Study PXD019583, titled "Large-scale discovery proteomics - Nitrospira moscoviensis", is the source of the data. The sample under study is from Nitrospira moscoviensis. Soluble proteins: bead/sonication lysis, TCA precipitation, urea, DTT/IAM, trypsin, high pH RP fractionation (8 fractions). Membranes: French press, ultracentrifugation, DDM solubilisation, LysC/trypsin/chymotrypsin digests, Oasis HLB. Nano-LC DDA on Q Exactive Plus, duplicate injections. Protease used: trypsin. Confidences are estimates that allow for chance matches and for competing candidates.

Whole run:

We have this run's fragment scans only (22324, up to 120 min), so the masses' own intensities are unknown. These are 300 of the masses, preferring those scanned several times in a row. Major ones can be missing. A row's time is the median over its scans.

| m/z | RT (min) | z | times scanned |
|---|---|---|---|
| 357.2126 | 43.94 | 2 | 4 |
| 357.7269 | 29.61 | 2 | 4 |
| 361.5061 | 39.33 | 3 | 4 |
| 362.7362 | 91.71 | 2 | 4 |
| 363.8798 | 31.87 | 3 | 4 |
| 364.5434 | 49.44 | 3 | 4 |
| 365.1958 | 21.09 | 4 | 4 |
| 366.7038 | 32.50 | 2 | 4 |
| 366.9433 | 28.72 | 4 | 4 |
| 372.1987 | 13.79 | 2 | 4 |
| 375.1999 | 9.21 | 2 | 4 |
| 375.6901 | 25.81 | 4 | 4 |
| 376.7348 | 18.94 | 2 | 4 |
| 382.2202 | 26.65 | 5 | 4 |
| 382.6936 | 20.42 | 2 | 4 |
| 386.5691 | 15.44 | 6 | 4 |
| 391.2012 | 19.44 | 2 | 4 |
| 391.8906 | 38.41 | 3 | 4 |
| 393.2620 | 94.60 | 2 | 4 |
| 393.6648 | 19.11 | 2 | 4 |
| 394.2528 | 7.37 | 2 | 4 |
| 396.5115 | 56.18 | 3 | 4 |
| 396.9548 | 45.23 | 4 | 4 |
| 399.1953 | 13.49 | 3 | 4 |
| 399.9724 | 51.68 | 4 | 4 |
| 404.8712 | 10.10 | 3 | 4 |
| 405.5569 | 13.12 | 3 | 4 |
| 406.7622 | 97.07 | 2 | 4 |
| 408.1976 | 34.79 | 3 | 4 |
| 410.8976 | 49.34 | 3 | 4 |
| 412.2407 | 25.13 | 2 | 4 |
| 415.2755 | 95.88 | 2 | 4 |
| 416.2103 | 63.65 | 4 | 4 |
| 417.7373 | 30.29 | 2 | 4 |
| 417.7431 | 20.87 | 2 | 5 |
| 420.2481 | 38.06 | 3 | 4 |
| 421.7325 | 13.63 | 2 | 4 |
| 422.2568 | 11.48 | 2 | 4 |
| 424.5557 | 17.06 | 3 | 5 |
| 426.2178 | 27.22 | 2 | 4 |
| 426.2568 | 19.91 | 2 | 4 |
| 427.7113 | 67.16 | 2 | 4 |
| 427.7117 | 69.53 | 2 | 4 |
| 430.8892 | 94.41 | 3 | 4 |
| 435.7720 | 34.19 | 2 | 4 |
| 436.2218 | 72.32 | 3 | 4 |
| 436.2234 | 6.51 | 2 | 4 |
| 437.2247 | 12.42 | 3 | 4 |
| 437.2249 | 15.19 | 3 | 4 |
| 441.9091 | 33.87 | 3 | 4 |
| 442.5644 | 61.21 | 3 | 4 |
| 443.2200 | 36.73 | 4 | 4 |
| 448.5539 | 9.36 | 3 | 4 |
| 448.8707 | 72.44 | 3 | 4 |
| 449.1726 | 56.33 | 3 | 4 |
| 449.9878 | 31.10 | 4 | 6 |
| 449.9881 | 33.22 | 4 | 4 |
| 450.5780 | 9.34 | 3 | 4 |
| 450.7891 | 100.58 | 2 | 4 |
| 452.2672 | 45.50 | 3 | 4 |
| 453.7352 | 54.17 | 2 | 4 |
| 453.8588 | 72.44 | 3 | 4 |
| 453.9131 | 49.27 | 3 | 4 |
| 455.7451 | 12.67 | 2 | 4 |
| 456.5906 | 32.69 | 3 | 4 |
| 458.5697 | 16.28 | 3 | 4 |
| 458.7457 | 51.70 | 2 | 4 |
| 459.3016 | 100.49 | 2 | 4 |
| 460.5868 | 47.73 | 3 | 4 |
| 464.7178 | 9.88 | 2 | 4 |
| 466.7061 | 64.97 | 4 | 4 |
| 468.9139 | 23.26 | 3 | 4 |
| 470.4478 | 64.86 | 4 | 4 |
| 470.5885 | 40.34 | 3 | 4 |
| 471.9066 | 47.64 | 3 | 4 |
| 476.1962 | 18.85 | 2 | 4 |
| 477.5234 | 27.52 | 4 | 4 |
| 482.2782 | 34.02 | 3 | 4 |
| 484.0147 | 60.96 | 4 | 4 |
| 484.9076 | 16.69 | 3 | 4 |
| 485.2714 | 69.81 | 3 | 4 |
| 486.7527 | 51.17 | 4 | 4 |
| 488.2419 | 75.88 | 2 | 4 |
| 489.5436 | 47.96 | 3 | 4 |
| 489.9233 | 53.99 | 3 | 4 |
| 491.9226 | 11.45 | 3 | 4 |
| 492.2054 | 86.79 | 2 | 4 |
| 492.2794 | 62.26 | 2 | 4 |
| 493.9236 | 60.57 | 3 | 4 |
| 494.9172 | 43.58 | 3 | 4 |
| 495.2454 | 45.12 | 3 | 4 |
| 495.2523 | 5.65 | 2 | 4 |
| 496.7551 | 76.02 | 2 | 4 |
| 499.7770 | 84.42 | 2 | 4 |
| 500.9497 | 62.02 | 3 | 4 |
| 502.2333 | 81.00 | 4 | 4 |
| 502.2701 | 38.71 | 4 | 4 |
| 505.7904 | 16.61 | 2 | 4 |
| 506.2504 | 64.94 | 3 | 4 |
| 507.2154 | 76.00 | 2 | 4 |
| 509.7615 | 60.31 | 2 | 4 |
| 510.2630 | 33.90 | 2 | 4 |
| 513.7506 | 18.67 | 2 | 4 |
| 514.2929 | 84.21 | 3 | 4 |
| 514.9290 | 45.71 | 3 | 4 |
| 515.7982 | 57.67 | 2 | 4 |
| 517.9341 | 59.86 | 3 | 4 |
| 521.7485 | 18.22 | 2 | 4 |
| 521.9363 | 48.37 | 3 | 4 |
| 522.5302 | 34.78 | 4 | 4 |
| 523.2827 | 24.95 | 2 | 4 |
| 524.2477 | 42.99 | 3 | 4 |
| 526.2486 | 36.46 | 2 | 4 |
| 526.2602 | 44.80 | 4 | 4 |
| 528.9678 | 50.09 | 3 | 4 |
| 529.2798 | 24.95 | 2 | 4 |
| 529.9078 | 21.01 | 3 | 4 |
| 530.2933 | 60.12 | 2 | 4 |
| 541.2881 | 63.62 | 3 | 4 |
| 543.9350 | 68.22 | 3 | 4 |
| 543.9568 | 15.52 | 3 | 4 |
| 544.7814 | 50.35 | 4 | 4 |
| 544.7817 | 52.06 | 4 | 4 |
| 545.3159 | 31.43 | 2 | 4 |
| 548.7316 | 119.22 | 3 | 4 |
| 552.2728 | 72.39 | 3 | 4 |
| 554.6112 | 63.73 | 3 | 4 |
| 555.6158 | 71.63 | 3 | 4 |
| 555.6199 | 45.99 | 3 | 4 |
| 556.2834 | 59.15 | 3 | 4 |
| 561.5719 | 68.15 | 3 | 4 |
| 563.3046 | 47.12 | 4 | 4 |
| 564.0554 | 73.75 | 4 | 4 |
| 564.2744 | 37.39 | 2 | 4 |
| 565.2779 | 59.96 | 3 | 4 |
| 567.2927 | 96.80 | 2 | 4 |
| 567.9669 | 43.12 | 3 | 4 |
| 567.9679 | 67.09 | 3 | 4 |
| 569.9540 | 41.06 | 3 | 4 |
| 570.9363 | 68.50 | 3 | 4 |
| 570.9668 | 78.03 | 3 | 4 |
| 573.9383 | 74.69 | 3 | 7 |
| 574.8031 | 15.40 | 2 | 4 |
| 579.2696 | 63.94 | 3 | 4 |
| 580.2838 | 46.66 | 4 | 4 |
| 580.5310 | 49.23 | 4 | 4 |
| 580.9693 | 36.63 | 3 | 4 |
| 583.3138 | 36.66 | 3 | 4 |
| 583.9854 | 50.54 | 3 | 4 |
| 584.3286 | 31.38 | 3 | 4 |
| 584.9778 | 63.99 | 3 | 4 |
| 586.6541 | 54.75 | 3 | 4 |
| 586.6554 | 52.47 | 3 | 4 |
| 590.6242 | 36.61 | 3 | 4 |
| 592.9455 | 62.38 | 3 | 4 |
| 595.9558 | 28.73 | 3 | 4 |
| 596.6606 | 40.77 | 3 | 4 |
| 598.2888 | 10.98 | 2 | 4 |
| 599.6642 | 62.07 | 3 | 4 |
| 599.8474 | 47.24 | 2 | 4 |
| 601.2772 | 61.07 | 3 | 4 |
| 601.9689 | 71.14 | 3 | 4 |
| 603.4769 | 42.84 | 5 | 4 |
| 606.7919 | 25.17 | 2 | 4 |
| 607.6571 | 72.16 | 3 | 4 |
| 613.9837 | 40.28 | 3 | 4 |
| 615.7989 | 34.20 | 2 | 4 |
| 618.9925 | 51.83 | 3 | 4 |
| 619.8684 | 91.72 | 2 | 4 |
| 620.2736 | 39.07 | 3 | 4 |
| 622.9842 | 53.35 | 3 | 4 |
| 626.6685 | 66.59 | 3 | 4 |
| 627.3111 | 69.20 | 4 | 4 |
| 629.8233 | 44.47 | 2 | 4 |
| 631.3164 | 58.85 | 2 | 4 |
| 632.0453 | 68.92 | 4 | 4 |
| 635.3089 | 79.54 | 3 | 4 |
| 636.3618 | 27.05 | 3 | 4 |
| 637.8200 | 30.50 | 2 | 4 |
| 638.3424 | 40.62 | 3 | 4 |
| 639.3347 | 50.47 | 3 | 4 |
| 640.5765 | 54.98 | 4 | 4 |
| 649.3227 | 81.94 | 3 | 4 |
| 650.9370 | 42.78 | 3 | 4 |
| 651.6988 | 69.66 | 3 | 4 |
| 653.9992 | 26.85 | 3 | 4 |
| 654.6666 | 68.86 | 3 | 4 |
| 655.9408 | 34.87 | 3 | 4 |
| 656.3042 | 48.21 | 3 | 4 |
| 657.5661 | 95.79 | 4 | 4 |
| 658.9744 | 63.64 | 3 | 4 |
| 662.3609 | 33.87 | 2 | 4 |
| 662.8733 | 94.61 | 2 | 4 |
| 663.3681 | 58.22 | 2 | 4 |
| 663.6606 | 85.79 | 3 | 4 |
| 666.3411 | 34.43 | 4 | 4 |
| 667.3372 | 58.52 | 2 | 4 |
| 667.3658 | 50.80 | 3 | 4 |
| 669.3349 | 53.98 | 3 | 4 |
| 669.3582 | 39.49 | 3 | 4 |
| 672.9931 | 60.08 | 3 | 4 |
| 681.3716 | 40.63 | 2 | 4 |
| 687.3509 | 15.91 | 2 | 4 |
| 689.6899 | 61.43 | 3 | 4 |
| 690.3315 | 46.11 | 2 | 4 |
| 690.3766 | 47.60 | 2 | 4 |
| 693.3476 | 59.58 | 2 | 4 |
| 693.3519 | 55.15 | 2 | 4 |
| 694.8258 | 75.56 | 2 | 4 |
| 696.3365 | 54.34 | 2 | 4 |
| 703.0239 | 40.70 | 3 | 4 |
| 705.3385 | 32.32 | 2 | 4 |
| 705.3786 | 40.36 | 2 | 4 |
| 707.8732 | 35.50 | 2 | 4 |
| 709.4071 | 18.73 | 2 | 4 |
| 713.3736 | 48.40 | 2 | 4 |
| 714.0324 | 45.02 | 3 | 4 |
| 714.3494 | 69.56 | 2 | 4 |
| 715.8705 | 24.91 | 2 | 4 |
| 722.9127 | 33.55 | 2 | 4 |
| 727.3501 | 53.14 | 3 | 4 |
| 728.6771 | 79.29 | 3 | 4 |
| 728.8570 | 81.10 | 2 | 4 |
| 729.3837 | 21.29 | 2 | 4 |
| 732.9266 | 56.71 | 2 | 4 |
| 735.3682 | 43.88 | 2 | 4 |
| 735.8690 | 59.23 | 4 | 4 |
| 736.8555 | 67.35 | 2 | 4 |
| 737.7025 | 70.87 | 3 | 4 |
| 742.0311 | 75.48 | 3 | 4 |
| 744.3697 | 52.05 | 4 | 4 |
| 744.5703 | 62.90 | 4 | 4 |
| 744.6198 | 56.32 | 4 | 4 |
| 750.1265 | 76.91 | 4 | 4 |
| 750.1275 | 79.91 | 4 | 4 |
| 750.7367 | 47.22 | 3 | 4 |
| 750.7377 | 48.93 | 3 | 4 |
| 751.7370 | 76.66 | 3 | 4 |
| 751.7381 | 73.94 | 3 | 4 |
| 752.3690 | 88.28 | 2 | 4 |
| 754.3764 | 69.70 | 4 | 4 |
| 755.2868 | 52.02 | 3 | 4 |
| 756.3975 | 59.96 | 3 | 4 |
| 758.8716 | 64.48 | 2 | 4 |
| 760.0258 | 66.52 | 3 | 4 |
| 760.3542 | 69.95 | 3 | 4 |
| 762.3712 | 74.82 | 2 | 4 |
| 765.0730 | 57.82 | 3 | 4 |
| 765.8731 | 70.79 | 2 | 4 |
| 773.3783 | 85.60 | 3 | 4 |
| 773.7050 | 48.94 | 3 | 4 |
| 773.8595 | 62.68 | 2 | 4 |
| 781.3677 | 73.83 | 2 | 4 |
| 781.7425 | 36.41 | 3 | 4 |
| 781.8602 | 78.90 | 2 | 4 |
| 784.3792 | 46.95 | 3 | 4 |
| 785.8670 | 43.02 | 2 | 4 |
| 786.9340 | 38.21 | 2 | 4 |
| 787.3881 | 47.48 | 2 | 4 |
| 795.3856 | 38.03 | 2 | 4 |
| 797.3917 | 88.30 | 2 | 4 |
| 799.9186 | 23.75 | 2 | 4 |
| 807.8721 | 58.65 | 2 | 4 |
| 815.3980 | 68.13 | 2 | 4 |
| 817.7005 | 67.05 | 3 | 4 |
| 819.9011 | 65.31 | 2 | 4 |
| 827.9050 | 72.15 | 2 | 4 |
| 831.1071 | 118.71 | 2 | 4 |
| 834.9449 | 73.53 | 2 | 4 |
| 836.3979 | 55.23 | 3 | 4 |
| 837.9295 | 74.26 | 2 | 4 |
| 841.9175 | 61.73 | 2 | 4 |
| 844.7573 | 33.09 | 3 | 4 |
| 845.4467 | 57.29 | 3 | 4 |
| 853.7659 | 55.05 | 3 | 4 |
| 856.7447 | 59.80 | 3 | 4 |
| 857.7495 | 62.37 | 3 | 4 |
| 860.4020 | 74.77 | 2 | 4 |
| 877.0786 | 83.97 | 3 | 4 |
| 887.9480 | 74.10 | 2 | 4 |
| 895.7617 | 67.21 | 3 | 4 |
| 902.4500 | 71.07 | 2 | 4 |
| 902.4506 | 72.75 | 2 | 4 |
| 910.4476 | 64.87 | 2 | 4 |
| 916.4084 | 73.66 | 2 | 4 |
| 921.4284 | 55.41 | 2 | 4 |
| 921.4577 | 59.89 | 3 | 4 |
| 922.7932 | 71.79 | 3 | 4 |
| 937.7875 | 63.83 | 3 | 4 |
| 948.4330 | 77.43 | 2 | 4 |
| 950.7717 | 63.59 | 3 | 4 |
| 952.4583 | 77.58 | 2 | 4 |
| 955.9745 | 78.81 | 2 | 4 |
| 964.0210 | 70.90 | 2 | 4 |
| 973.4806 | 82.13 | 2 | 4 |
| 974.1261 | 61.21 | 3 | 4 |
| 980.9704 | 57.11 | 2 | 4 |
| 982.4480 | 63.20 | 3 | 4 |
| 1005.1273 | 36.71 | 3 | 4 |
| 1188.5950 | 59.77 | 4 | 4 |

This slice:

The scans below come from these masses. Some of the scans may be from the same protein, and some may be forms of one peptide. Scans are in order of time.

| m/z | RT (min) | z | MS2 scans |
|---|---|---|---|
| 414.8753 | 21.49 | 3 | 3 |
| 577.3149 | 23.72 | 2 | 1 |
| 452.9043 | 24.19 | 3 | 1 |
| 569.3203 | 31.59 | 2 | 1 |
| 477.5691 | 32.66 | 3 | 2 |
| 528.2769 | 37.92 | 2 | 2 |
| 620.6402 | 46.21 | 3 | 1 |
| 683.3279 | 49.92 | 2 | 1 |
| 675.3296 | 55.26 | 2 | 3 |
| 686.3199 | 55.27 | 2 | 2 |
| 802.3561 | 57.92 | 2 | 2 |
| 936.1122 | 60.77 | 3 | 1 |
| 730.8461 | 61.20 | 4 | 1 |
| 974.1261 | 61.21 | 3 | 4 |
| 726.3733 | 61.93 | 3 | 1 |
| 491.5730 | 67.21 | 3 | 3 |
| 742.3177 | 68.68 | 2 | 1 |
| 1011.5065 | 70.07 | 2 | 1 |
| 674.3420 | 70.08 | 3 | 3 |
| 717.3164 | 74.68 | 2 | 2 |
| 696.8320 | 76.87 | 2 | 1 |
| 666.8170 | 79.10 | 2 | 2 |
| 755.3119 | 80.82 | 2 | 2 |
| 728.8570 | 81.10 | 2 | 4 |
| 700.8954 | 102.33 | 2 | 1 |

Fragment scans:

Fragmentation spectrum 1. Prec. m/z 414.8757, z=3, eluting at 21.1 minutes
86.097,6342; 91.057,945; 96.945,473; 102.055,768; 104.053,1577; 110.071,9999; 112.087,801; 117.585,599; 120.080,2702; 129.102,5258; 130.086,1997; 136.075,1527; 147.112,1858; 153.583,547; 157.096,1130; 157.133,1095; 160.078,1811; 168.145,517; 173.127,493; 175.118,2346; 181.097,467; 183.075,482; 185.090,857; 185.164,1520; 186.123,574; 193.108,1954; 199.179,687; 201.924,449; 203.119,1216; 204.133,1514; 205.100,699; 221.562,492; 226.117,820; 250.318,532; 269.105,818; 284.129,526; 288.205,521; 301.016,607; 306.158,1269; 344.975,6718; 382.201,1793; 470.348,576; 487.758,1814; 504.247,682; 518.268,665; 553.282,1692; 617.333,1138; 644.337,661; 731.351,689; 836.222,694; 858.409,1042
Matched peaks: [(175.118, "y1"), (306.158, "y2"), (153.583, "y2^2"), (487.758, "y8^2"), (553.282, "y9^2"), (269.105, "b2"), (86.097, "L/I immonium"), (102.055, "E immonium"), (104.053, "M immonium"), (110.071, "H immonium"), (112.087, "R-17 immonium")]
Peptide: HMVGNRIEMR 90%

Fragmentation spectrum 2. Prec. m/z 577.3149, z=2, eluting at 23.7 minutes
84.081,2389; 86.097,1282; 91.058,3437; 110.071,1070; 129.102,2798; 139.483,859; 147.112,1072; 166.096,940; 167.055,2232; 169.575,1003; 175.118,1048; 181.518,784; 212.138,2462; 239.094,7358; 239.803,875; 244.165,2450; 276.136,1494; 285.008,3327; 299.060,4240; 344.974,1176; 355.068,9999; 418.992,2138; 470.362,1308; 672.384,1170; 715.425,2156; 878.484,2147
Matched peaks: [(147.112, "y1"), (244.165, "y2"), (715.425, "y7"), (878.484, "y8"), (276.136, "b2"), (129.102, "y1-18"), (212.138, "b2-64"), (84.081, "K-17 immonium"), (86.097, "L/I immonium")]
Peptide: M[Oxidation]KYVTLASPK 90%

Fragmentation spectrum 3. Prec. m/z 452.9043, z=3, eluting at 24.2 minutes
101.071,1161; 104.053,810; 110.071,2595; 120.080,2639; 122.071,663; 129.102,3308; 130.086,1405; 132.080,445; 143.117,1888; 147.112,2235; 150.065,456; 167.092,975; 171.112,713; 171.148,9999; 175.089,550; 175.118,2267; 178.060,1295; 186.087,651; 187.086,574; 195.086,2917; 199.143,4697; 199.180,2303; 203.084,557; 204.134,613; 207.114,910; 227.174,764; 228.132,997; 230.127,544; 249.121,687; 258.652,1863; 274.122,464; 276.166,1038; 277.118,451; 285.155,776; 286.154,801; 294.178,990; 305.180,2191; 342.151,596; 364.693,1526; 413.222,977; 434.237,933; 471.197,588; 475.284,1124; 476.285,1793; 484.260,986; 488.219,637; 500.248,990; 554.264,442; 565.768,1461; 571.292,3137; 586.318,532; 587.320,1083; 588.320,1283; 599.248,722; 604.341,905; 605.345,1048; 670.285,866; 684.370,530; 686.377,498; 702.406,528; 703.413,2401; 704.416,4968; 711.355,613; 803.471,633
Matched peaks: [(175.118, "y1"), (258.652, "y4^2"), (364.693, "y6^2"), (500.248, "y9^2"), (565.768, "y10^2"), (227.174, "b2"), (711.355, "y6-17"), (199.180, "a2"), (101.071, "Q immonium"), (104.053, "M immonium")]
Peptide: IIMAAEPDGQRR 90%
Probably co-isolated: GHFEQALSAHTR [z=3] - b2 195.086, y2 276.166, y3 413.222, b4 471.197, y4 484.260, y5 571.292, y6 684.370

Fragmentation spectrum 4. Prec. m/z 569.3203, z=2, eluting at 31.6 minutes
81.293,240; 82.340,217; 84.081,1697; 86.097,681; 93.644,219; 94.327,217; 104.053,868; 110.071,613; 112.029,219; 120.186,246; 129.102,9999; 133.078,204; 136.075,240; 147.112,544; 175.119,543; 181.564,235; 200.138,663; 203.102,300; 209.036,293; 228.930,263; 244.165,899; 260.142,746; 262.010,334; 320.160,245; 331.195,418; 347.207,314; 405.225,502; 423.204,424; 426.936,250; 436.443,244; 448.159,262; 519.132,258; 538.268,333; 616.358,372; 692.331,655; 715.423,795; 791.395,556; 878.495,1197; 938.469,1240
Compared with scan 2, this peptide measures about 15.99 Da lighter. Recurring here: scan 2's y1, y2 and y8. Shifted by that mass: scan 2's b2 to 260.142.
Matched peaks: [(147.112, "y1"), (244.165, "y2"), (331.195, "y3"), (616.358, "y6"), (878.495, "y8"), (260.142, "b2"), (423.204, "b3"), (129.102, "y1-18"), (84.081, "K-17 immonium"), (86.097, "L/I immonium"), (104.053, "M immonium"), (136.075, "Y immonium")]
Peptide: MKYVTLASPK 99%

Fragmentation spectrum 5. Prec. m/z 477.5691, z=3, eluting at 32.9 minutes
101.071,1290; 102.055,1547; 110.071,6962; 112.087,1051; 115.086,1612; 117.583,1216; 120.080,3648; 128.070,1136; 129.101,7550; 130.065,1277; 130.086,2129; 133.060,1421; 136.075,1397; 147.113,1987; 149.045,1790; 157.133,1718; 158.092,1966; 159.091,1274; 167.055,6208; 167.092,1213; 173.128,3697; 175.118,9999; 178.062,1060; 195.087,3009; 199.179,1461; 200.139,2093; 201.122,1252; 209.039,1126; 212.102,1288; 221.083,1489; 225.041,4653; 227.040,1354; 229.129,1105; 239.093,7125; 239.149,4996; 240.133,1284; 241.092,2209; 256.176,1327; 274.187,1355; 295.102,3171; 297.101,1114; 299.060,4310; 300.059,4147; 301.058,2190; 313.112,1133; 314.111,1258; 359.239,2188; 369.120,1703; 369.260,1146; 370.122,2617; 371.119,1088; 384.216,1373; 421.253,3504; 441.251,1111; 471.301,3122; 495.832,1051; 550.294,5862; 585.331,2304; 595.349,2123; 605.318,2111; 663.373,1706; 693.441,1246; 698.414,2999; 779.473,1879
Matched peaks: [(175.118, "y1"), (274.187, "y2"), (421.253, "y3"), (550.294, "y4"), (663.373, "y5"), (195.087, "b2"), (158.092, "y1-17"), (256.176, "y2-18"), (167.092, "a2"), (102.055, "E immonium"), (110.071, "H immonium"), (112.087, "R-17 immonium"), (120.080, "F immonium")]
Peptide: GHPSSSAGSLEFVR 90%

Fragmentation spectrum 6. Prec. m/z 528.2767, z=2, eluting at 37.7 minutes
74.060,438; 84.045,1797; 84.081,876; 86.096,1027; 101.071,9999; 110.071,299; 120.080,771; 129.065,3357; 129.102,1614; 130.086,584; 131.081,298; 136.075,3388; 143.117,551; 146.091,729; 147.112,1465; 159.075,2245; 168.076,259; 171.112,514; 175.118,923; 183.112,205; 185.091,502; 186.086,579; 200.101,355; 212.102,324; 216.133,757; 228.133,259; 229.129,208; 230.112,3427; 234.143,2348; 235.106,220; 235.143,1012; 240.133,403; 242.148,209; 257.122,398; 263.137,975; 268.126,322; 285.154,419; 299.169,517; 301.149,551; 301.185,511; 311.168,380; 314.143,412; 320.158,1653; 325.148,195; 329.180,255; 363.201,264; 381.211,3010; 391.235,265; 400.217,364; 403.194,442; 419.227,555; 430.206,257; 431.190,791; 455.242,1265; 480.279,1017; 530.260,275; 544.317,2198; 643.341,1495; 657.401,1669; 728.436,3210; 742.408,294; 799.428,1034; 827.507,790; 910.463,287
Matched peaks: [(147.112, "y1"), (234.143, "y2"), (381.211, "y3"), (480.279, "y4"), (643.341, "y5"), (742.408, "y6"), (799.428, "y7"), (400.217, "y7^2"), (129.065, "b2"), (257.122, "b3"), (314.143, "b4"), (129.102, "y1-18"), (130.086, "y1-17"), (216.133, "y2-18"), (363.201, "y3-18"), (910.463, "y8-17"), (455.242, "y8-18^2"), (101.071, "a2"), (229.129, "a3"), (186.086, "QG internal"), (200.101, "AQ internal"), (235.106, "FS internal"), (235.143, "VY-28 internal"), (263.137, "VY internal"), (285.154, "QGV internal"), (320.158, "GVY internal"), (419.227, "GVYV internal"), (84.045, "Q-17 immonium"), (84.081, "K-17 immonium"), (120.080, "F immonium"), (136.075, "Y immonium")]
Peptide: GAQGVYVFSK 99%
Probably co-isolated: TGAVAIGQLAR [z=2] - b2 159.075, y1 175.118, b3 230.112, b4 329.180, y5 544.317, y6 657.401, y7 728.436, y8 827.507

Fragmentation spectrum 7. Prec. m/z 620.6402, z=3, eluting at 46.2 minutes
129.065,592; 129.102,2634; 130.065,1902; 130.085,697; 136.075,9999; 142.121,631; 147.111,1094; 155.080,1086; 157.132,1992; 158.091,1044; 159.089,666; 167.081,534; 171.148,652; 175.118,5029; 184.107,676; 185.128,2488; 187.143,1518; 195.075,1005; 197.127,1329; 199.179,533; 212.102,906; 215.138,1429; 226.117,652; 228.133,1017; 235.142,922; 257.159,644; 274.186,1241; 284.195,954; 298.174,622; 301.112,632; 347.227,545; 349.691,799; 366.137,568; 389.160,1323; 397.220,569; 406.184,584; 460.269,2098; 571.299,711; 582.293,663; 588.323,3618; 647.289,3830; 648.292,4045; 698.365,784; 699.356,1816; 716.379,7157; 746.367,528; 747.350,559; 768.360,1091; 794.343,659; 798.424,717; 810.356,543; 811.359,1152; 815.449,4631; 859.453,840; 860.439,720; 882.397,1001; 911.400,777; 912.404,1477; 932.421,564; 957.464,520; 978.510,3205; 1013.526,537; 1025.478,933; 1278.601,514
Matched peaks: [(175.118, "y1"), (274.186, "y2"), (460.269, "y3"), (588.323, "y4"), (716.379, "y5"), (815.449, "y6"), (978.510, "y7"), (1278.601, "y10"), (212.102, "b2"), (582.293, "b6"), (811.359, "b8"), (406.184, "b8^2"), (882.397, "b9"), (158.091, "y1-17"), (257.159, "y2-17"), (571.299, "y4-17"), (699.356, "y5-17"), (798.424, "y6-17"), (195.075, "b2-17"), (366.137, "b4-17"), (794.343, "b8-17"), (184.107, "a2"), (155.080, "PG internal"), (228.133, "VQ internal"), (301.112, "AND internal"), (397.220, "PGNK internal"), (136.075, "Y immonium"), (159.089, "W immonium")]
Peptide: NPGNKANDAYVQQWVR 99%

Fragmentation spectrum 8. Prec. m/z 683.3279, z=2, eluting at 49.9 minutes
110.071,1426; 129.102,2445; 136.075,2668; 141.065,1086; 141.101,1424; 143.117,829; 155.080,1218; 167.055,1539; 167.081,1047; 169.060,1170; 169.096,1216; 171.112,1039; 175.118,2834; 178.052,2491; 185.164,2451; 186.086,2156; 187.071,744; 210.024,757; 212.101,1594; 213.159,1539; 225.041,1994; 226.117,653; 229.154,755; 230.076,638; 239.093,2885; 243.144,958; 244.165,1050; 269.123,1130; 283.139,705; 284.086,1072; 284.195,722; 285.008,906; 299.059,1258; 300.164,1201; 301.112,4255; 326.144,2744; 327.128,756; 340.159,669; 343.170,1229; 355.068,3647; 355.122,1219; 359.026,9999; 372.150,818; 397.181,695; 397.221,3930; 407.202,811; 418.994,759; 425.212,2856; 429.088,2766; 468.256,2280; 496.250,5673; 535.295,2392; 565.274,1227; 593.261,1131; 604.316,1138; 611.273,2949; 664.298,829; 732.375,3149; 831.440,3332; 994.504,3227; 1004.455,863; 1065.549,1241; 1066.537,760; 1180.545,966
Matched peaks: [(175.118, "y1"), (604.316, "y4"), (732.375, "y5"), (831.440, "y6"), (994.504, "y7"), (1065.549, "y8"), (186.086, "b2"), (301.112, "b3"), (372.150, "b4"), (169.060, "b2-17"), (284.086, "b3-17"), (355.122, "b4-17"), (136.075, "Y immonium")]
Peptide: ANDAYVQQW[Oxidation]VR 70%

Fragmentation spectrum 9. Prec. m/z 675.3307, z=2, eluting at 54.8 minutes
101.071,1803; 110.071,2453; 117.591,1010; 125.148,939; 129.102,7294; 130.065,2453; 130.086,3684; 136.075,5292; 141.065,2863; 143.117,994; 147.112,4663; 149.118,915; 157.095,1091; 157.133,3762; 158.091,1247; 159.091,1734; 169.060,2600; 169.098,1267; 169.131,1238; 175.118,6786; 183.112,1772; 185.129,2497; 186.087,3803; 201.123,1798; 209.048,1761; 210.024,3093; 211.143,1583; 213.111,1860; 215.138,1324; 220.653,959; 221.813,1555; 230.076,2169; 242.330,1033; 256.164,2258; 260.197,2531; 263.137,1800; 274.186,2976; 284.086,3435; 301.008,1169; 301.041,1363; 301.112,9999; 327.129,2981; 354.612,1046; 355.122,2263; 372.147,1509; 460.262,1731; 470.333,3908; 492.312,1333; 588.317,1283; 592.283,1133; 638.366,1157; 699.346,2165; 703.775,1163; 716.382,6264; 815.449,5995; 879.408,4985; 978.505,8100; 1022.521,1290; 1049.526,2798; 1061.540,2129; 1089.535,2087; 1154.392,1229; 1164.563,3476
Against scan 7, the neutral mass is about 510.25 Da lighter. Recurring here: that scan's y1, y2, y3, y4, y5, y6 and y7. Shifted by that mass: that scan's b8 to 301.112 (b3 here), b9 to 372.147 (b4 here).
Matched peaks: [(175.118, "y1"), (274.186, "y2"), (460.262, "y3"), (588.317, "y4"), (716.382, "y5"), (815.449, "y6"), (978.505, "y7"), (1049.526, "y8"), (1164.563, "y9"), (186.087, "b2"), (301.112, "b3"), (372.147, "b4"), (699.346, "y5-17"), (169.060, "b2-17"), (284.086, "b3-17"), (355.122, "b4-17"), (158.091, "a2"), (230.076, "ND internal"), (263.137, "YV internal"), (101.071, "Q immonium"), (136.075, "Y immonium"), (159.091, "W immonium")]
Peptide: ANDAYVQQWVR 99%

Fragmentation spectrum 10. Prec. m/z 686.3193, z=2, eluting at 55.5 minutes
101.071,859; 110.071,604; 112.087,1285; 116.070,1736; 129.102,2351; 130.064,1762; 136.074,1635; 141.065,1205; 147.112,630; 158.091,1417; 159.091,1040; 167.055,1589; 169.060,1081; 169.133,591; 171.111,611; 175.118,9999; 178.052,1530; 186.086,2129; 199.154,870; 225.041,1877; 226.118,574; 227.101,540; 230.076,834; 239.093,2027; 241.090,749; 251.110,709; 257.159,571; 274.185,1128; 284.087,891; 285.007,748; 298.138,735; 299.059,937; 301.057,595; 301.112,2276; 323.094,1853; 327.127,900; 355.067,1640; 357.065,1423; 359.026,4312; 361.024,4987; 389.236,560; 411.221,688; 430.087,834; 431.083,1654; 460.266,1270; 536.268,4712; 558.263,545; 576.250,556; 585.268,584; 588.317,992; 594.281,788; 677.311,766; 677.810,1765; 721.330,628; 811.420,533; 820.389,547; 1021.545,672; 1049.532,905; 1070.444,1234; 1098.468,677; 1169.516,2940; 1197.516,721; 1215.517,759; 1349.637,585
Against scan 9, the neutral mass is about 21.98 Da heavier. The peaks in common include that scan's b2, y1, y2, y3, y4 and y8. Shifted by that mass: that scan's b3 to 323.094.
Matched peaks: [(175.118, "y1"), (274.185, "y2"), (460.266, "y3"), (588.317, "y4"), (1049.532, "y8"), (186.086, "b2"), (323.094, "b3"), (1098.468, "b9"), (1197.516, "b10"), (257.159, "y2-17"), (1169.516, "y9-17"), (585.268, "y9-17^2"), (169.060, "b2-17"), (158.091, "a2"), (677.311, "p-18^2"), (677.810, "p-17^2"), (101.071, "Q immonium"), (112.087, "R-17 immonium"), (136.074, "Y immonium"), (159.091, "W immonium")]
Peptide: ANDAYVQQWVR with a sodium ion in place of a proton (+21.982 Da); the site is not settled 90%

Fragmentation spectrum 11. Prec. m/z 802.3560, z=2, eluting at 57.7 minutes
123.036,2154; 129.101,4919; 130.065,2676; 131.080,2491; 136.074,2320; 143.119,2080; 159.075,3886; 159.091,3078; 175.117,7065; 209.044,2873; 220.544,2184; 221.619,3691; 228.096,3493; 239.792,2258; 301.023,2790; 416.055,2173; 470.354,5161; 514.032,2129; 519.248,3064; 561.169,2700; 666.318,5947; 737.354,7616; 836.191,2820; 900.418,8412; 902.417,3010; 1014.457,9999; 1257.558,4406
Matched peaks: [(175.117, "y1"), (519.248, "y4"), (666.318, "y5"), (737.354, "y6"), (900.418, "y7"), (1014.457, "y8"), (1257.558, "y10"), (159.075, "b2"), (228.096, "b3-18"), (131.080, "a2"), (136.074, "Y immonium"), (159.091, "W immonium")]
Peptide: TGSTGWNYAFNTER 99%

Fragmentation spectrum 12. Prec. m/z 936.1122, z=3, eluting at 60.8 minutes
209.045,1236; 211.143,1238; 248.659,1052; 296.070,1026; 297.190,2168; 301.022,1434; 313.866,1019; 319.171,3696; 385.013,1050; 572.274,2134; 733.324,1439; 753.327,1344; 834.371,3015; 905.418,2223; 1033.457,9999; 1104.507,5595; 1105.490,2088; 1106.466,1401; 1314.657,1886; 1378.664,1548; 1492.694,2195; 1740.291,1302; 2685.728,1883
Matched peaks: [(319.171, "y3"), (733.324, "y7"), (834.371, "y8"), (905.418, "y9"), (1033.457, "y11"), (1104.507, "y12"), (1314.657, "y14"), (1378.664, "b14"), (1492.694, "b16"), (211.143, "PI internal")]
Peptide: SEGDLAQHSPVGSLGGPIAGAATNGQDGSR 90%

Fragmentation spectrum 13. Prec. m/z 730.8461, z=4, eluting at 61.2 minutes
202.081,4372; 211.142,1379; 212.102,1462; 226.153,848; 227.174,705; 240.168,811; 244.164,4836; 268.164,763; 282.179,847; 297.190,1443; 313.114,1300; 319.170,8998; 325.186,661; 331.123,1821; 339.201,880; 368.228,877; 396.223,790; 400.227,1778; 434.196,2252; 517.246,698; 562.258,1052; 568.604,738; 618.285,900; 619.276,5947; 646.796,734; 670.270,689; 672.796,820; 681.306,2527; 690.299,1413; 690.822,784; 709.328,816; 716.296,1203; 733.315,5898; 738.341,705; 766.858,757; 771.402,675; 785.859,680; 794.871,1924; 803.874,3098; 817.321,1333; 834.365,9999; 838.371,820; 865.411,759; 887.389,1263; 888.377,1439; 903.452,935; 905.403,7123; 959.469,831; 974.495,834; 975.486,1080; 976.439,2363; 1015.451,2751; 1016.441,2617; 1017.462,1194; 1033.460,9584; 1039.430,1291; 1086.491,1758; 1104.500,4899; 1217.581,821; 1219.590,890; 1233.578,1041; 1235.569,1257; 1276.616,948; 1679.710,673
Against scan 12, this peptide measures about 114.04 Da heavier. Recurring here: that scan's y3, y7, y8, y9, y11 and y12.
Matched peaks: [(319.170, "y3"), (434.196, "y4"), (562.258, "y5"), (619.276, "y6"), (733.315, "y7"), (834.365, "y8"), (905.403, "y9"), (976.439, "y10"), (1033.460, "y11"), (1104.500, "y12"), (1217.581, "y13"), (202.081, "b2"), (331.123, "b3"), (1039.430, "b10"), (1235.569, "b12"), (618.285, "b12^2"), (646.796, "b13^2"), (690.299, "b14^2"), (803.874, "b17^2"), (716.296, "y7-17"), (887.389, "y9-18"), (888.377, "y9-17"), (1015.451, "y11-18"), (1016.441, "y11-17"), (1086.491, "y12-18"), (313.114, "b3-18"), (670.270, "b7-17"), (681.306, "b14-18^2"), (738.341, "b15-17^2"), (766.858, "b16-17^2"), (794.871, "b17-18^2"), (211.142, "PI internal"), (212.102, "GGP internal"), (268.164, "GPI internal"), (282.179, "PIA internal"), (325.186, "LGGP internal"), (339.201, "GPIA internal")]
Peptide: NSEGDLAQHSPVGSLGGPIAGAATNGQDGSR 99%

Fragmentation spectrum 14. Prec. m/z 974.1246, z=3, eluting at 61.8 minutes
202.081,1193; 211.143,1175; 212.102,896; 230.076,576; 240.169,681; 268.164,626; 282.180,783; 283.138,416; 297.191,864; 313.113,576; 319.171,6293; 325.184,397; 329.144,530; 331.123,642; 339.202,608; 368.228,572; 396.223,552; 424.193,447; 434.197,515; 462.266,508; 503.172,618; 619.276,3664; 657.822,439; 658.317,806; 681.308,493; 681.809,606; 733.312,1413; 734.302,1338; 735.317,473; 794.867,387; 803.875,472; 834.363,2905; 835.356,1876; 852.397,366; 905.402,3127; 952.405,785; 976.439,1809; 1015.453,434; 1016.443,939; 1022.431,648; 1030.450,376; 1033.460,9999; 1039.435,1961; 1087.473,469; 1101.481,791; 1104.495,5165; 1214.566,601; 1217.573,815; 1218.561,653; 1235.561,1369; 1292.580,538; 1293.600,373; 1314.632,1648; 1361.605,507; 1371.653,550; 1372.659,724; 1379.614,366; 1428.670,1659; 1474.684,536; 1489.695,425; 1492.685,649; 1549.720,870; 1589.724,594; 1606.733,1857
Same neutral mass as scan 13, at another charge. The peaks in common include scan 13's y6, y7, y8, y9, y10, y11, y12 and y13.
Matched peaks: [(319.171, "y3"), (434.197, "y4"), (619.276, "y6"), (733.312, "y7"), (834.363, "y8"), (905.402, "y9"), (976.439, "y10"), (1033.460, "y11"), (1104.495, "y12"), (1217.573, "y13"), (1314.632, "y14"), (657.822, "y14^2"), (1371.653, "y15"), (1428.670, "y16"), (202.081, "b2"), (331.123, "b3"), (503.172, "b5"), (952.405, "b9"), (1039.435, "b10"), (1235.561, "b12"), (1292.580, "b13"), (1379.614, "b14"), (1492.685, "b15"), (1549.720, "b16"), (1606.733, "b17"), (803.875, "b17^2"), (852.397, "b18^2"), (1015.453, "y11-18"), (1016.443, "y11-17"), (1087.473, "y12-17"), (313.113, "b3-18"), (1361.605, "b14-18"), (681.308, "b14-18^2"), (1474.684, "b15-18"), (1589.724, "b17-17"), (794.867, "b17-18^2"), (211.143, "PI internal"), (212.102, "GGP internal"), (268.164, "GPI internal"), (282.180, "PIA internal"), (325.184, "LGGP internal"), (339.202, "GPIA internal"), (424.193, "AQHS internal"), (681.809, "b14-18^2+i"), (1372.659, "y15+i")]
Peptide: NSEGDLAQHSPVGSLGGPIAGAATNGQDGSR 99%

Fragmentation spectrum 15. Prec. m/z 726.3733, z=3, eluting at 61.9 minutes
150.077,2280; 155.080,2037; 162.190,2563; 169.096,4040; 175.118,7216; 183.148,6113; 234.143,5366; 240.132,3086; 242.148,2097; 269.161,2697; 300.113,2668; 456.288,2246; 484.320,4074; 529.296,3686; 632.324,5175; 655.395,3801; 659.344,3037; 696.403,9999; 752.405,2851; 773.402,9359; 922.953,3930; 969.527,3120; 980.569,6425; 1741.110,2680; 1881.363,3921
Matched peaks: [(234.143, "y2"), (632.324, "y6"), (484.320, "b4"), (696.403, "b6"), (659.344, "b12^2"), (773.402, "b14^2"), (922.953, "b17^2")]
Peptide: RLTIPDLQAHDGLDPSDVSK 90%

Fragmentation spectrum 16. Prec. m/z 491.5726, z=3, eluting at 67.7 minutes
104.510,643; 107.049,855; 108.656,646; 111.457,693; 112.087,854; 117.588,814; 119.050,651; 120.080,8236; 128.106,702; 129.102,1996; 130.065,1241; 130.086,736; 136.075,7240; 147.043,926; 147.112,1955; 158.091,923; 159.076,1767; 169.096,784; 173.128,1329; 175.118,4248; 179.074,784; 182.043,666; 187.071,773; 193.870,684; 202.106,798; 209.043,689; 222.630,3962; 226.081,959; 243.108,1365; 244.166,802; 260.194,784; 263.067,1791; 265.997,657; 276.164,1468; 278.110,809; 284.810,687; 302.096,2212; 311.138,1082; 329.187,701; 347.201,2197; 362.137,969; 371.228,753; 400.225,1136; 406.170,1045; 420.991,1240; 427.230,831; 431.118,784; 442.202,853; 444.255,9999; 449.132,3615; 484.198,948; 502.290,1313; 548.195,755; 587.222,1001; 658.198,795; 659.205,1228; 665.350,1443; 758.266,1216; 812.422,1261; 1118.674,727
Matched peaks: [(147.112, "y1"), (260.194, "y2"), (502.290, "y4"), (665.350, "y5"), (812.422, "y6"), (187.071, "b2"), (302.096, "b3"), (449.132, "b4"), (548.195, "b5"), (129.102, "y1-18"), (130.086, "y1-17"), (371.228, "y3-17"), (431.118, "b4-18"), (484.198, "b5-64"), (159.076, "a2"), (362.137, "DM[Oxidation]V internal"), (406.170, "YNQ internal"), (120.080, "F immonium"), (136.075, "Y immonium")]
Peptide: DADM[Oxidation]VIFYNQIK 99%

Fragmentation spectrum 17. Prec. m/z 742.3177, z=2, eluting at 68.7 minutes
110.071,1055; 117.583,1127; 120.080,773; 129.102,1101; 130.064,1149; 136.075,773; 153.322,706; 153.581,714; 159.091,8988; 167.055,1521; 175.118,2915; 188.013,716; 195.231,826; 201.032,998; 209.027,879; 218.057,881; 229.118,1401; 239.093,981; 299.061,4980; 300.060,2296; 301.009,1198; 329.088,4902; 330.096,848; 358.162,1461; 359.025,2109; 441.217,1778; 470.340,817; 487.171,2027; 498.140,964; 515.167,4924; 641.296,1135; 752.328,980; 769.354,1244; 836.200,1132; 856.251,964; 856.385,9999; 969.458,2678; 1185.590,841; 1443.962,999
Matched peaks: [(175.118, "y1"), (441.217, "y3"), (641.296, "y5"), (769.354, "y6"), (856.385, "y7"), (201.032, "b2"), (329.088, "b3"), (515.167, "b4"), (752.328, "y6-17"), (498.140, "b4-17"), (487.171, "a4"), (110.071, "H immonium"), (159.091, "W immonium")]
Peptide: C[Pyro-carbamidomethyl]GQWLSQAEHER 75%

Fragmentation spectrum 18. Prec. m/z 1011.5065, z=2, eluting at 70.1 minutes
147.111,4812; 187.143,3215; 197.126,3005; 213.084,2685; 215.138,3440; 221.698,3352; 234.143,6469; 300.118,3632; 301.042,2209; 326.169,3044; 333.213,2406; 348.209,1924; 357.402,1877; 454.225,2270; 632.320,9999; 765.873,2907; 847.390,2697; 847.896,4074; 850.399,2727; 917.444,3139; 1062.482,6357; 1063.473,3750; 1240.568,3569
Matched peaks: [(147.111, "y1"), (234.143, "y2"), (333.213, "y3"), (632.320, "y6"), (917.444, "y9"), (1240.568, "y12"), (847.390, "y16^2"), (215.138, "b2"), (197.126, "b2-18"), (187.143, "a2"), (213.084, "PD internal"), (300.118, "DPS internal"), (326.169, "IPD internal"), (454.225, "PDLQ internal"), (847.896, "y16^2+i")]
Peptide: LTIPDLQAHDGLDPSDVSK at M+1 85%

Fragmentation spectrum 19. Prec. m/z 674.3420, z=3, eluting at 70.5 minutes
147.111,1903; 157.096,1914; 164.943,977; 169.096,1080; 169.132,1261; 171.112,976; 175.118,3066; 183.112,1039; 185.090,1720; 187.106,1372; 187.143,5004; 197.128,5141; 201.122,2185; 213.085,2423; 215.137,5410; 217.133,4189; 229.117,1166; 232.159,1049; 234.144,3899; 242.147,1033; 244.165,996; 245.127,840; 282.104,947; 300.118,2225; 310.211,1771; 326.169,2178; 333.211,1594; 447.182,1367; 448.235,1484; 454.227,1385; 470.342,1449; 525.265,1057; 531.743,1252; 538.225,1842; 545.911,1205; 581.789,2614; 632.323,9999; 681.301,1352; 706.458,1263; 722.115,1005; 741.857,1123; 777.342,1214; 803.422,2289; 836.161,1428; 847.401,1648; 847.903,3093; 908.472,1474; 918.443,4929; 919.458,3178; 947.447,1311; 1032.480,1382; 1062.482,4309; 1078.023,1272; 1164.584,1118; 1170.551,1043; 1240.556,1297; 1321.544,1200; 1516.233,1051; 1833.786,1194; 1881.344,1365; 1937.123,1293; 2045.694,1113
Matched peaks: [(147.111, "y1"), (234.144, "y2"), (333.211, "y3"), (448.235, "y4"), (632.323, "y6"), (1032.480, "y10"), (1240.556, "y12"), (847.401, "y16^2"), (215.137, "b2"), (197.128, "b2-18"), (310.211, "b3-18"), (187.143, "a2"), (282.104, "DPS-18 internal"), (300.118, "DPS internal"), (326.169, "IPD internal"), (454.227, "PDLQ internal"), (525.265, "PDLQA internal"), (847.903, "y16^2+i")]
Peptide: LTIPDLQAHDGLDPSDVSK 99%

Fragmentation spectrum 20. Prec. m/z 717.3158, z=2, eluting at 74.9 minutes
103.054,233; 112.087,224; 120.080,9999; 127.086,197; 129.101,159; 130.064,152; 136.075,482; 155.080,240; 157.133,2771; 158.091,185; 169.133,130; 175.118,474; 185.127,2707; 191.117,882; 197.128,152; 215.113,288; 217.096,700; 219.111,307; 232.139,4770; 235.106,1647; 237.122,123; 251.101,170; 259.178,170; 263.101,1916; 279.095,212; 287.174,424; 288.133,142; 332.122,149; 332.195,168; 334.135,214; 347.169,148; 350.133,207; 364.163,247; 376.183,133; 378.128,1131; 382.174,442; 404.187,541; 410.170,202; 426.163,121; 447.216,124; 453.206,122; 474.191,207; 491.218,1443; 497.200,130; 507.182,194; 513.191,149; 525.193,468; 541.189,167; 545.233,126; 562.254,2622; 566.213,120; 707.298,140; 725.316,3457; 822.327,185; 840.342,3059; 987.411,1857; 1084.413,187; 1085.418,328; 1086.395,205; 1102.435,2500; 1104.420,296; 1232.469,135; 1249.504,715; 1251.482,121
Matched peaks: [(175.118, "y1"), (232.139, "y2"), (347.169, "y3"), (404.187, "y4"), (491.218, "y5"), (562.254, "y6"), (725.316, "y7"), (840.342, "y8"), (987.411, "y9"), (1102.435, "y10"), (1249.504, "y11"), (185.127, "b2"), (332.195, "b3"), (447.216, "b4"), (158.091, "y1-17"), (215.113, "y2-17"), (474.191, "y5-17"), (545.233, "y6-17"), (822.327, "y8-18"), (1085.418, "y10-17"), (1232.469, "y11-17"), (157.133, "a2"), (191.117, "AF-28 internal"), (219.111, "AF internal"), (235.106, "YA internal"), (251.101, "DY-28 internal"), (263.101, "FN[Deamidated] internal"), (279.095, "DY internal"), (334.135, "AFN[Deamidated] internal"), (350.133, "DYA internal"), (378.128, "N[Deamidated]FD internal"), (410.170, "FN[Deamidated]F internal"), (426.163, "FDY internal"), (497.200, "FDYA internal"), (525.193, "FN[Deamidated]FD internal"), (541.189, "N[Deamidated]FDY internal"), (112.087, "R-17 immonium"), (120.080, "F immonium"), (136.075, "Y immonium")]
Peptide: LAFN[Deamidated]FDYASGDGR 99%

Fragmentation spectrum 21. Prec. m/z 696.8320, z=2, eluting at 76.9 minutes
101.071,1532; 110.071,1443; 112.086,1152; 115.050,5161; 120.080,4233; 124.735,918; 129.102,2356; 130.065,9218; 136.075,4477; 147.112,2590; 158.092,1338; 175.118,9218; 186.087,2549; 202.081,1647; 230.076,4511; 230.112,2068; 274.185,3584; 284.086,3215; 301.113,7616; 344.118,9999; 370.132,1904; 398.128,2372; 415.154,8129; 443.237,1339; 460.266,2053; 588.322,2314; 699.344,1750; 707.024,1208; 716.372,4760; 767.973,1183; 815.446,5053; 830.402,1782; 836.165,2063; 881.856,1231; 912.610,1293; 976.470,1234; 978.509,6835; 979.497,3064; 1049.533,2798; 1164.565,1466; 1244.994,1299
Compared with scan 9, the neutral mass is about 43.00 Da heavier. Recurring here: that scan's y2, y3, y4, y5, y6, y7, y8 and y9. Moved by the same mass: that scan's b3 to 344.118, b4 to 415.154.
Matched peaks: [(175.118, "y1"), (274.185, "y2"), (460.266, "y3"), (588.322, "y4"), (716.372, "y5"), (815.446, "y6"), (978.509, "y7"), (1049.533, "y8"), (1164.565, "y9"), (115.050, "b1"), (344.118, "b3"), (415.154, "b4"), (158.092, "y1-17"), (443.237, "y3-17"), (699.344, "y5-17"), (398.128, "b4-17"), (202.081, "ND-28 internal"), (230.076, "ND internal"), (301.113, "NDA internal"), (101.071, "Q immonium"), (112.086, "R-17 immonium"), (136.075, "Y immonium")]
Peptide: [Carbamyl]-ANDAYVQQWVR 90%

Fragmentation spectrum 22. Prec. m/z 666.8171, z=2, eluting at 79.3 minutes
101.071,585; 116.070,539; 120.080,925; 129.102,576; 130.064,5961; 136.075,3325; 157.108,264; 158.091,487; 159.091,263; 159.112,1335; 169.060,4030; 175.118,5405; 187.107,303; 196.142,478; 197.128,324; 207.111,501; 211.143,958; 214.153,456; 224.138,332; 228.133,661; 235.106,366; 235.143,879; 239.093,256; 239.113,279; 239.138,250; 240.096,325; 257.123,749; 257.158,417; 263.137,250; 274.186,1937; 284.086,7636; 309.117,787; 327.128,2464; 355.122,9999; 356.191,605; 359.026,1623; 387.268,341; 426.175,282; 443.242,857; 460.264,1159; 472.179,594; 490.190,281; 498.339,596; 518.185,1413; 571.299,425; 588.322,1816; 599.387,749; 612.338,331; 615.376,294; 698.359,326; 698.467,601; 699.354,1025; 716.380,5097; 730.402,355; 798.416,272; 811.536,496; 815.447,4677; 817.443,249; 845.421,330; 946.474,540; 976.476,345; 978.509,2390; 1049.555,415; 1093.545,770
Compared with scan 9, the neutral mass is about 17.03 Da lighter. The peaks in common include that scan's y1, y2, y3, y4, y5, y6 and y7. Shifted by that mass: that scan's b2 to 169.060, b3 to 284.086, b4 to 355.122.
Matched peaks: [(175.118, "y1"), (274.186, "y2"), (460.264, "y3"), (588.322, "y4"), (716.380, "y5"), (815.447, "y6"), (978.509, "y7"), (1049.555, "y8"), (169.060, "b2"), (284.086, "b3"), (355.122, "b4"), (518.185, "b5"), (157.108, "y1-18"), (158.091, "y1-17"), (257.158, "y2-17"), (443.242, "y3-17"), (571.299, "y4-17"), (699.354, "y5-17"), (798.416, "y6-17"), (327.128, "a4"), (490.190, "a5"), (207.111, "AY-28 internal"), (228.133, "VQ internal"), (235.106, "AY internal"), (235.143, "YV-28 internal"), (257.123, "QQ internal"), (263.137, "YV internal"), (356.191, "VQQ internal"), (101.071, "Q immonium"), (136.075, "Y immonium"), (159.091, "W immonium")]
Peptide: AN[Ammonia-loss]DAYVQQWVR 75%

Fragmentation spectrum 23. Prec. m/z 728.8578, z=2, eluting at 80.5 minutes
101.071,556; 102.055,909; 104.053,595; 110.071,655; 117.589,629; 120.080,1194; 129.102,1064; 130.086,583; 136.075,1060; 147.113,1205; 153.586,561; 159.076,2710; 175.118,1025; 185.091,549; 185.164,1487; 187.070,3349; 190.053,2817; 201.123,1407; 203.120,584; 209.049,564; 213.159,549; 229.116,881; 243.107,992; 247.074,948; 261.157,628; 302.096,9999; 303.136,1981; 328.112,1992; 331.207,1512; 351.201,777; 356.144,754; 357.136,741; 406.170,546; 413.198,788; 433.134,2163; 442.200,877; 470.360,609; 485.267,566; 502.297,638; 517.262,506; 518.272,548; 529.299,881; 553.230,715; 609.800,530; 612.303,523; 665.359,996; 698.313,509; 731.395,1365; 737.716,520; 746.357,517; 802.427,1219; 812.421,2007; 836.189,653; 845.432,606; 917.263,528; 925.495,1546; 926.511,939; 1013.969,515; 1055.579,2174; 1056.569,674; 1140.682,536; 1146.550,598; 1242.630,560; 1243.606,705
Relative to scan 16, the neutral mass is about 15.99 Da lighter. Shared peaks include that scan's b2, b3, y1, y4, y5 and y6. Shifted by that mass: that scan's b4 to 433.134.
Matched peaks: [(147.113, "y1"), (502.297, "y4"), (665.359, "y5"), (812.421, "y6"), (925.495, "y7"), (187.070, "b2"), (302.096, "b3"), (433.134, "b4"), (129.102, "y1-18"), (130.086, "y1-17"), (485.267, "y4-17"), (159.076, "a2"), (406.170, "YNQ internal"), (101.071, "Q immonium"), (104.053, "M immonium"), (120.080, "F immonium"), (136.075, "Y immonium")]
Peptide: DADMVIFYNQIK 99%

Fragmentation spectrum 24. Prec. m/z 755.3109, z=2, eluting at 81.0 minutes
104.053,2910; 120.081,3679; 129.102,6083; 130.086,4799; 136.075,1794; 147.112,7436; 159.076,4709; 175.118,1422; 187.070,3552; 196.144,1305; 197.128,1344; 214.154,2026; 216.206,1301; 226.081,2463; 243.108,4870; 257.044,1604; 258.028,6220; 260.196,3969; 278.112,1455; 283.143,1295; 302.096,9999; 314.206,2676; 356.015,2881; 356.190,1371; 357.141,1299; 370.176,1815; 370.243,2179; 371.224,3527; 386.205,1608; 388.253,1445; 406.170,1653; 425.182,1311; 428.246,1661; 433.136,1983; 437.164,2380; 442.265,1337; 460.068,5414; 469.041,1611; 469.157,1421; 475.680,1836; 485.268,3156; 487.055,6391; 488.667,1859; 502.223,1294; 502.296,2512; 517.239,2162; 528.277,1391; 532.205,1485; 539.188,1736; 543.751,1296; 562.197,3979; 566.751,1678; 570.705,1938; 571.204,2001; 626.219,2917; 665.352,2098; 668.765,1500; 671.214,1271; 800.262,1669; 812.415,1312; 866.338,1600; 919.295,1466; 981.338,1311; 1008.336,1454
Matched peaks: none
Peptide: none found

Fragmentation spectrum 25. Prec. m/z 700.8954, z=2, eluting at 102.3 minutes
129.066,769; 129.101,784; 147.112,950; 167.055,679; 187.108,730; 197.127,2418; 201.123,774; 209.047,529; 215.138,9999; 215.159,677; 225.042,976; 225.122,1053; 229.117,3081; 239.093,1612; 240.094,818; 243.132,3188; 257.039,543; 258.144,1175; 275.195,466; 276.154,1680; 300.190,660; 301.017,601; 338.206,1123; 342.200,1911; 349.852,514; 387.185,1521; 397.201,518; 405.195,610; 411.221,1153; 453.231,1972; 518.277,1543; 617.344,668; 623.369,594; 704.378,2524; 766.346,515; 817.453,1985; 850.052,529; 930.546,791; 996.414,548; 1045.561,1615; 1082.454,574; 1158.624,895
Matched peaks: [(147.112, "y1"), (276.154, "y2"), (405.195, "y3"), (518.277, "y4"), (617.344, "y5"), (704.378, "y6"), (817.453, "y7"), (930.546, "y8"), (1045.561, "y9"), (243.132, "b2"), (129.101, "y1-18"), (258.144, "y2-18"), (387.185, "y3-18"), (225.122, "b2-18"), (338.206, "b3-18"), (453.231, "b4-18"), (215.138, "a2"), (187.108, "SV internal"), (201.123, "LS internal"), (229.117, "ID internal"), (300.190, "LSV internal"), (342.200, "IID internal")]
Peptide: EIIDLLSVLEEK 99%

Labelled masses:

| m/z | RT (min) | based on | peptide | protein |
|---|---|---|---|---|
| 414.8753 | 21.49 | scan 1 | HMVGNRIEMR | Alginate export domain-containing protein (A0A0K2GIM6) |
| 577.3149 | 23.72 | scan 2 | M[Oxidation]KYVTLASPK | DUF1844 domain-containing protein (A0A0K2GAC3) |
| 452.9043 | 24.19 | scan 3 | IIMAAEPDGQRR | Putative 4'-phosphopantetheinyl transferase HetI (A0A0K2GD50) |
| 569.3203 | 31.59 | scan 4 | MKYVTLASPK | DUF1844 domain-containing protein (A0A0K2GAC3) |
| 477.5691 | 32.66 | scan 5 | GHPSSSAGSLEFVR | Putative 4'-phosphopantetheinyl transferase HetI (A0A0K2GD50) |
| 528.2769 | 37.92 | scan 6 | GAQGVYVFSK | Alginate export domain-containing protein (A0A0K2GIM6) |
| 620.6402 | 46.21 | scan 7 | NPGNKANDAYVQQWVR | Alginate export domain-containing protein (A0A0K2GIM6) |
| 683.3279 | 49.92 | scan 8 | ANDAYVQQW[Oxidation]VR (uncertain) | Alginate export domain-containing protein (A0A0K2GIM6), if the peptide is right |
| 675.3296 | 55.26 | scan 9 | ANDAYVQQWVR | Alginate export domain-containing protein (A0A0K2GIM6) |
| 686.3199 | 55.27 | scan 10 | ANDAYVQQWVR + a sodium ion in place of a proton (+21.982 Da) (site open) | Alginate export domain-containing protein (A0A0K2GIM6) |
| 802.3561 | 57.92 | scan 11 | TGSTGWNYAFNTER | pheS |
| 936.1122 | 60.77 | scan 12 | SEGDLAQHSPVGSLGGPIAGAATNGQDGSR | Alginate export domain-containing protein (A0A0K2GIM6) |
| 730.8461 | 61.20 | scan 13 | NSEGDLAQHSPVGSLGGPIAGAATNGQDGSR | Alginate export domain-containing protein (A0A0K2GIM6) |
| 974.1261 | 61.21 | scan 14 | NSEGDLAQHSPVGSLGGPIAGAATNGQDGSR | Alginate export domain-containing protein (A0A0K2GIM6) |
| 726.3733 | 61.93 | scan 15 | RLTIPDLQAHDGLDPSDVSK | pheS |
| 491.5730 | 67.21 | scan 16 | DADM[Oxidation]VIFYNQIK | Alginate export domain-containing protein (A0A0K2GIM6) |
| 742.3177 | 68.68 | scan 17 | C[Pyro-carbamidomethyl]GQWLSQAEHER (uncertain) | Putative 4'-phosphopantetheinyl transferase HetI (A0A0K2GD50), if the peptide is right |
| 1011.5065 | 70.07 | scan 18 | LTIPDLQAHDGLDPSDVSK at M+1 | pheS |
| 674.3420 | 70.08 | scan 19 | LTIPDLQAHDGLDPSDVSK | pheS |
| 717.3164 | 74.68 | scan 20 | LAFN[Deamidated]FDYASGDGR | Alginate export domain-containing protein (A0A0K2GIM6) |
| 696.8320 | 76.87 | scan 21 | [Carbamyl]-ANDAYVQQWVR | Alginate export domain-containing protein (A0A0K2GIM6) |
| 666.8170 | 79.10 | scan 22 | AN[Ammonia-loss]DAYVQQWVR (uncertain) | Alginate export domain-containing protein (A0A0K2GIM6), if the peptide is right |
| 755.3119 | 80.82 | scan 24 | unlabelled | - |
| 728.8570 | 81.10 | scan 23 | DADMVIFYNQIK | Alginate export domain-containing protein (A0A0K2GIM6) |
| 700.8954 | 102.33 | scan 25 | EIIDLLSVLEEK | DUF1844 domain-containing protein (A0A0K2GAC3) |

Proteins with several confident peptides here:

- Scans 1, 6, 7, 9, 10, 12, 13, 14, 16, 20, 21 and 23: 8 peptides of Alginate export domain-containing protein (NITMOv2_4425, A0A0K2GIM6). These scans cover residues 117-132, 263-305, 344-353, 410-422 and 498-507 of its 568 residues. Scans 8 and 22 may belong here too.
- Scans 2, 4 and 25: 2 peptides of DUF1844 domain-containing protein (NITMOv2_1111, A0A0K2GAC3). These scans cover residues 89-100 and 122-131 of its 131 residues.
- Scans 3 and 5: 2 peptides of Putative 4'-phosphopantetheinyl transferase HetI (NITMOv2_2460, A0A0K2GD50). These scans cover residues 2-15 and 169-180 of its 262 residues. Scan 17 may belong here too.
- Scans 11, 15, 18 and 19: 3 peptides of Phenylalanine--tRNA ligase alpha subunit (pheS, A0A0K2G826). These scans cover residues 102-121 and 340-353 of its 521 residues.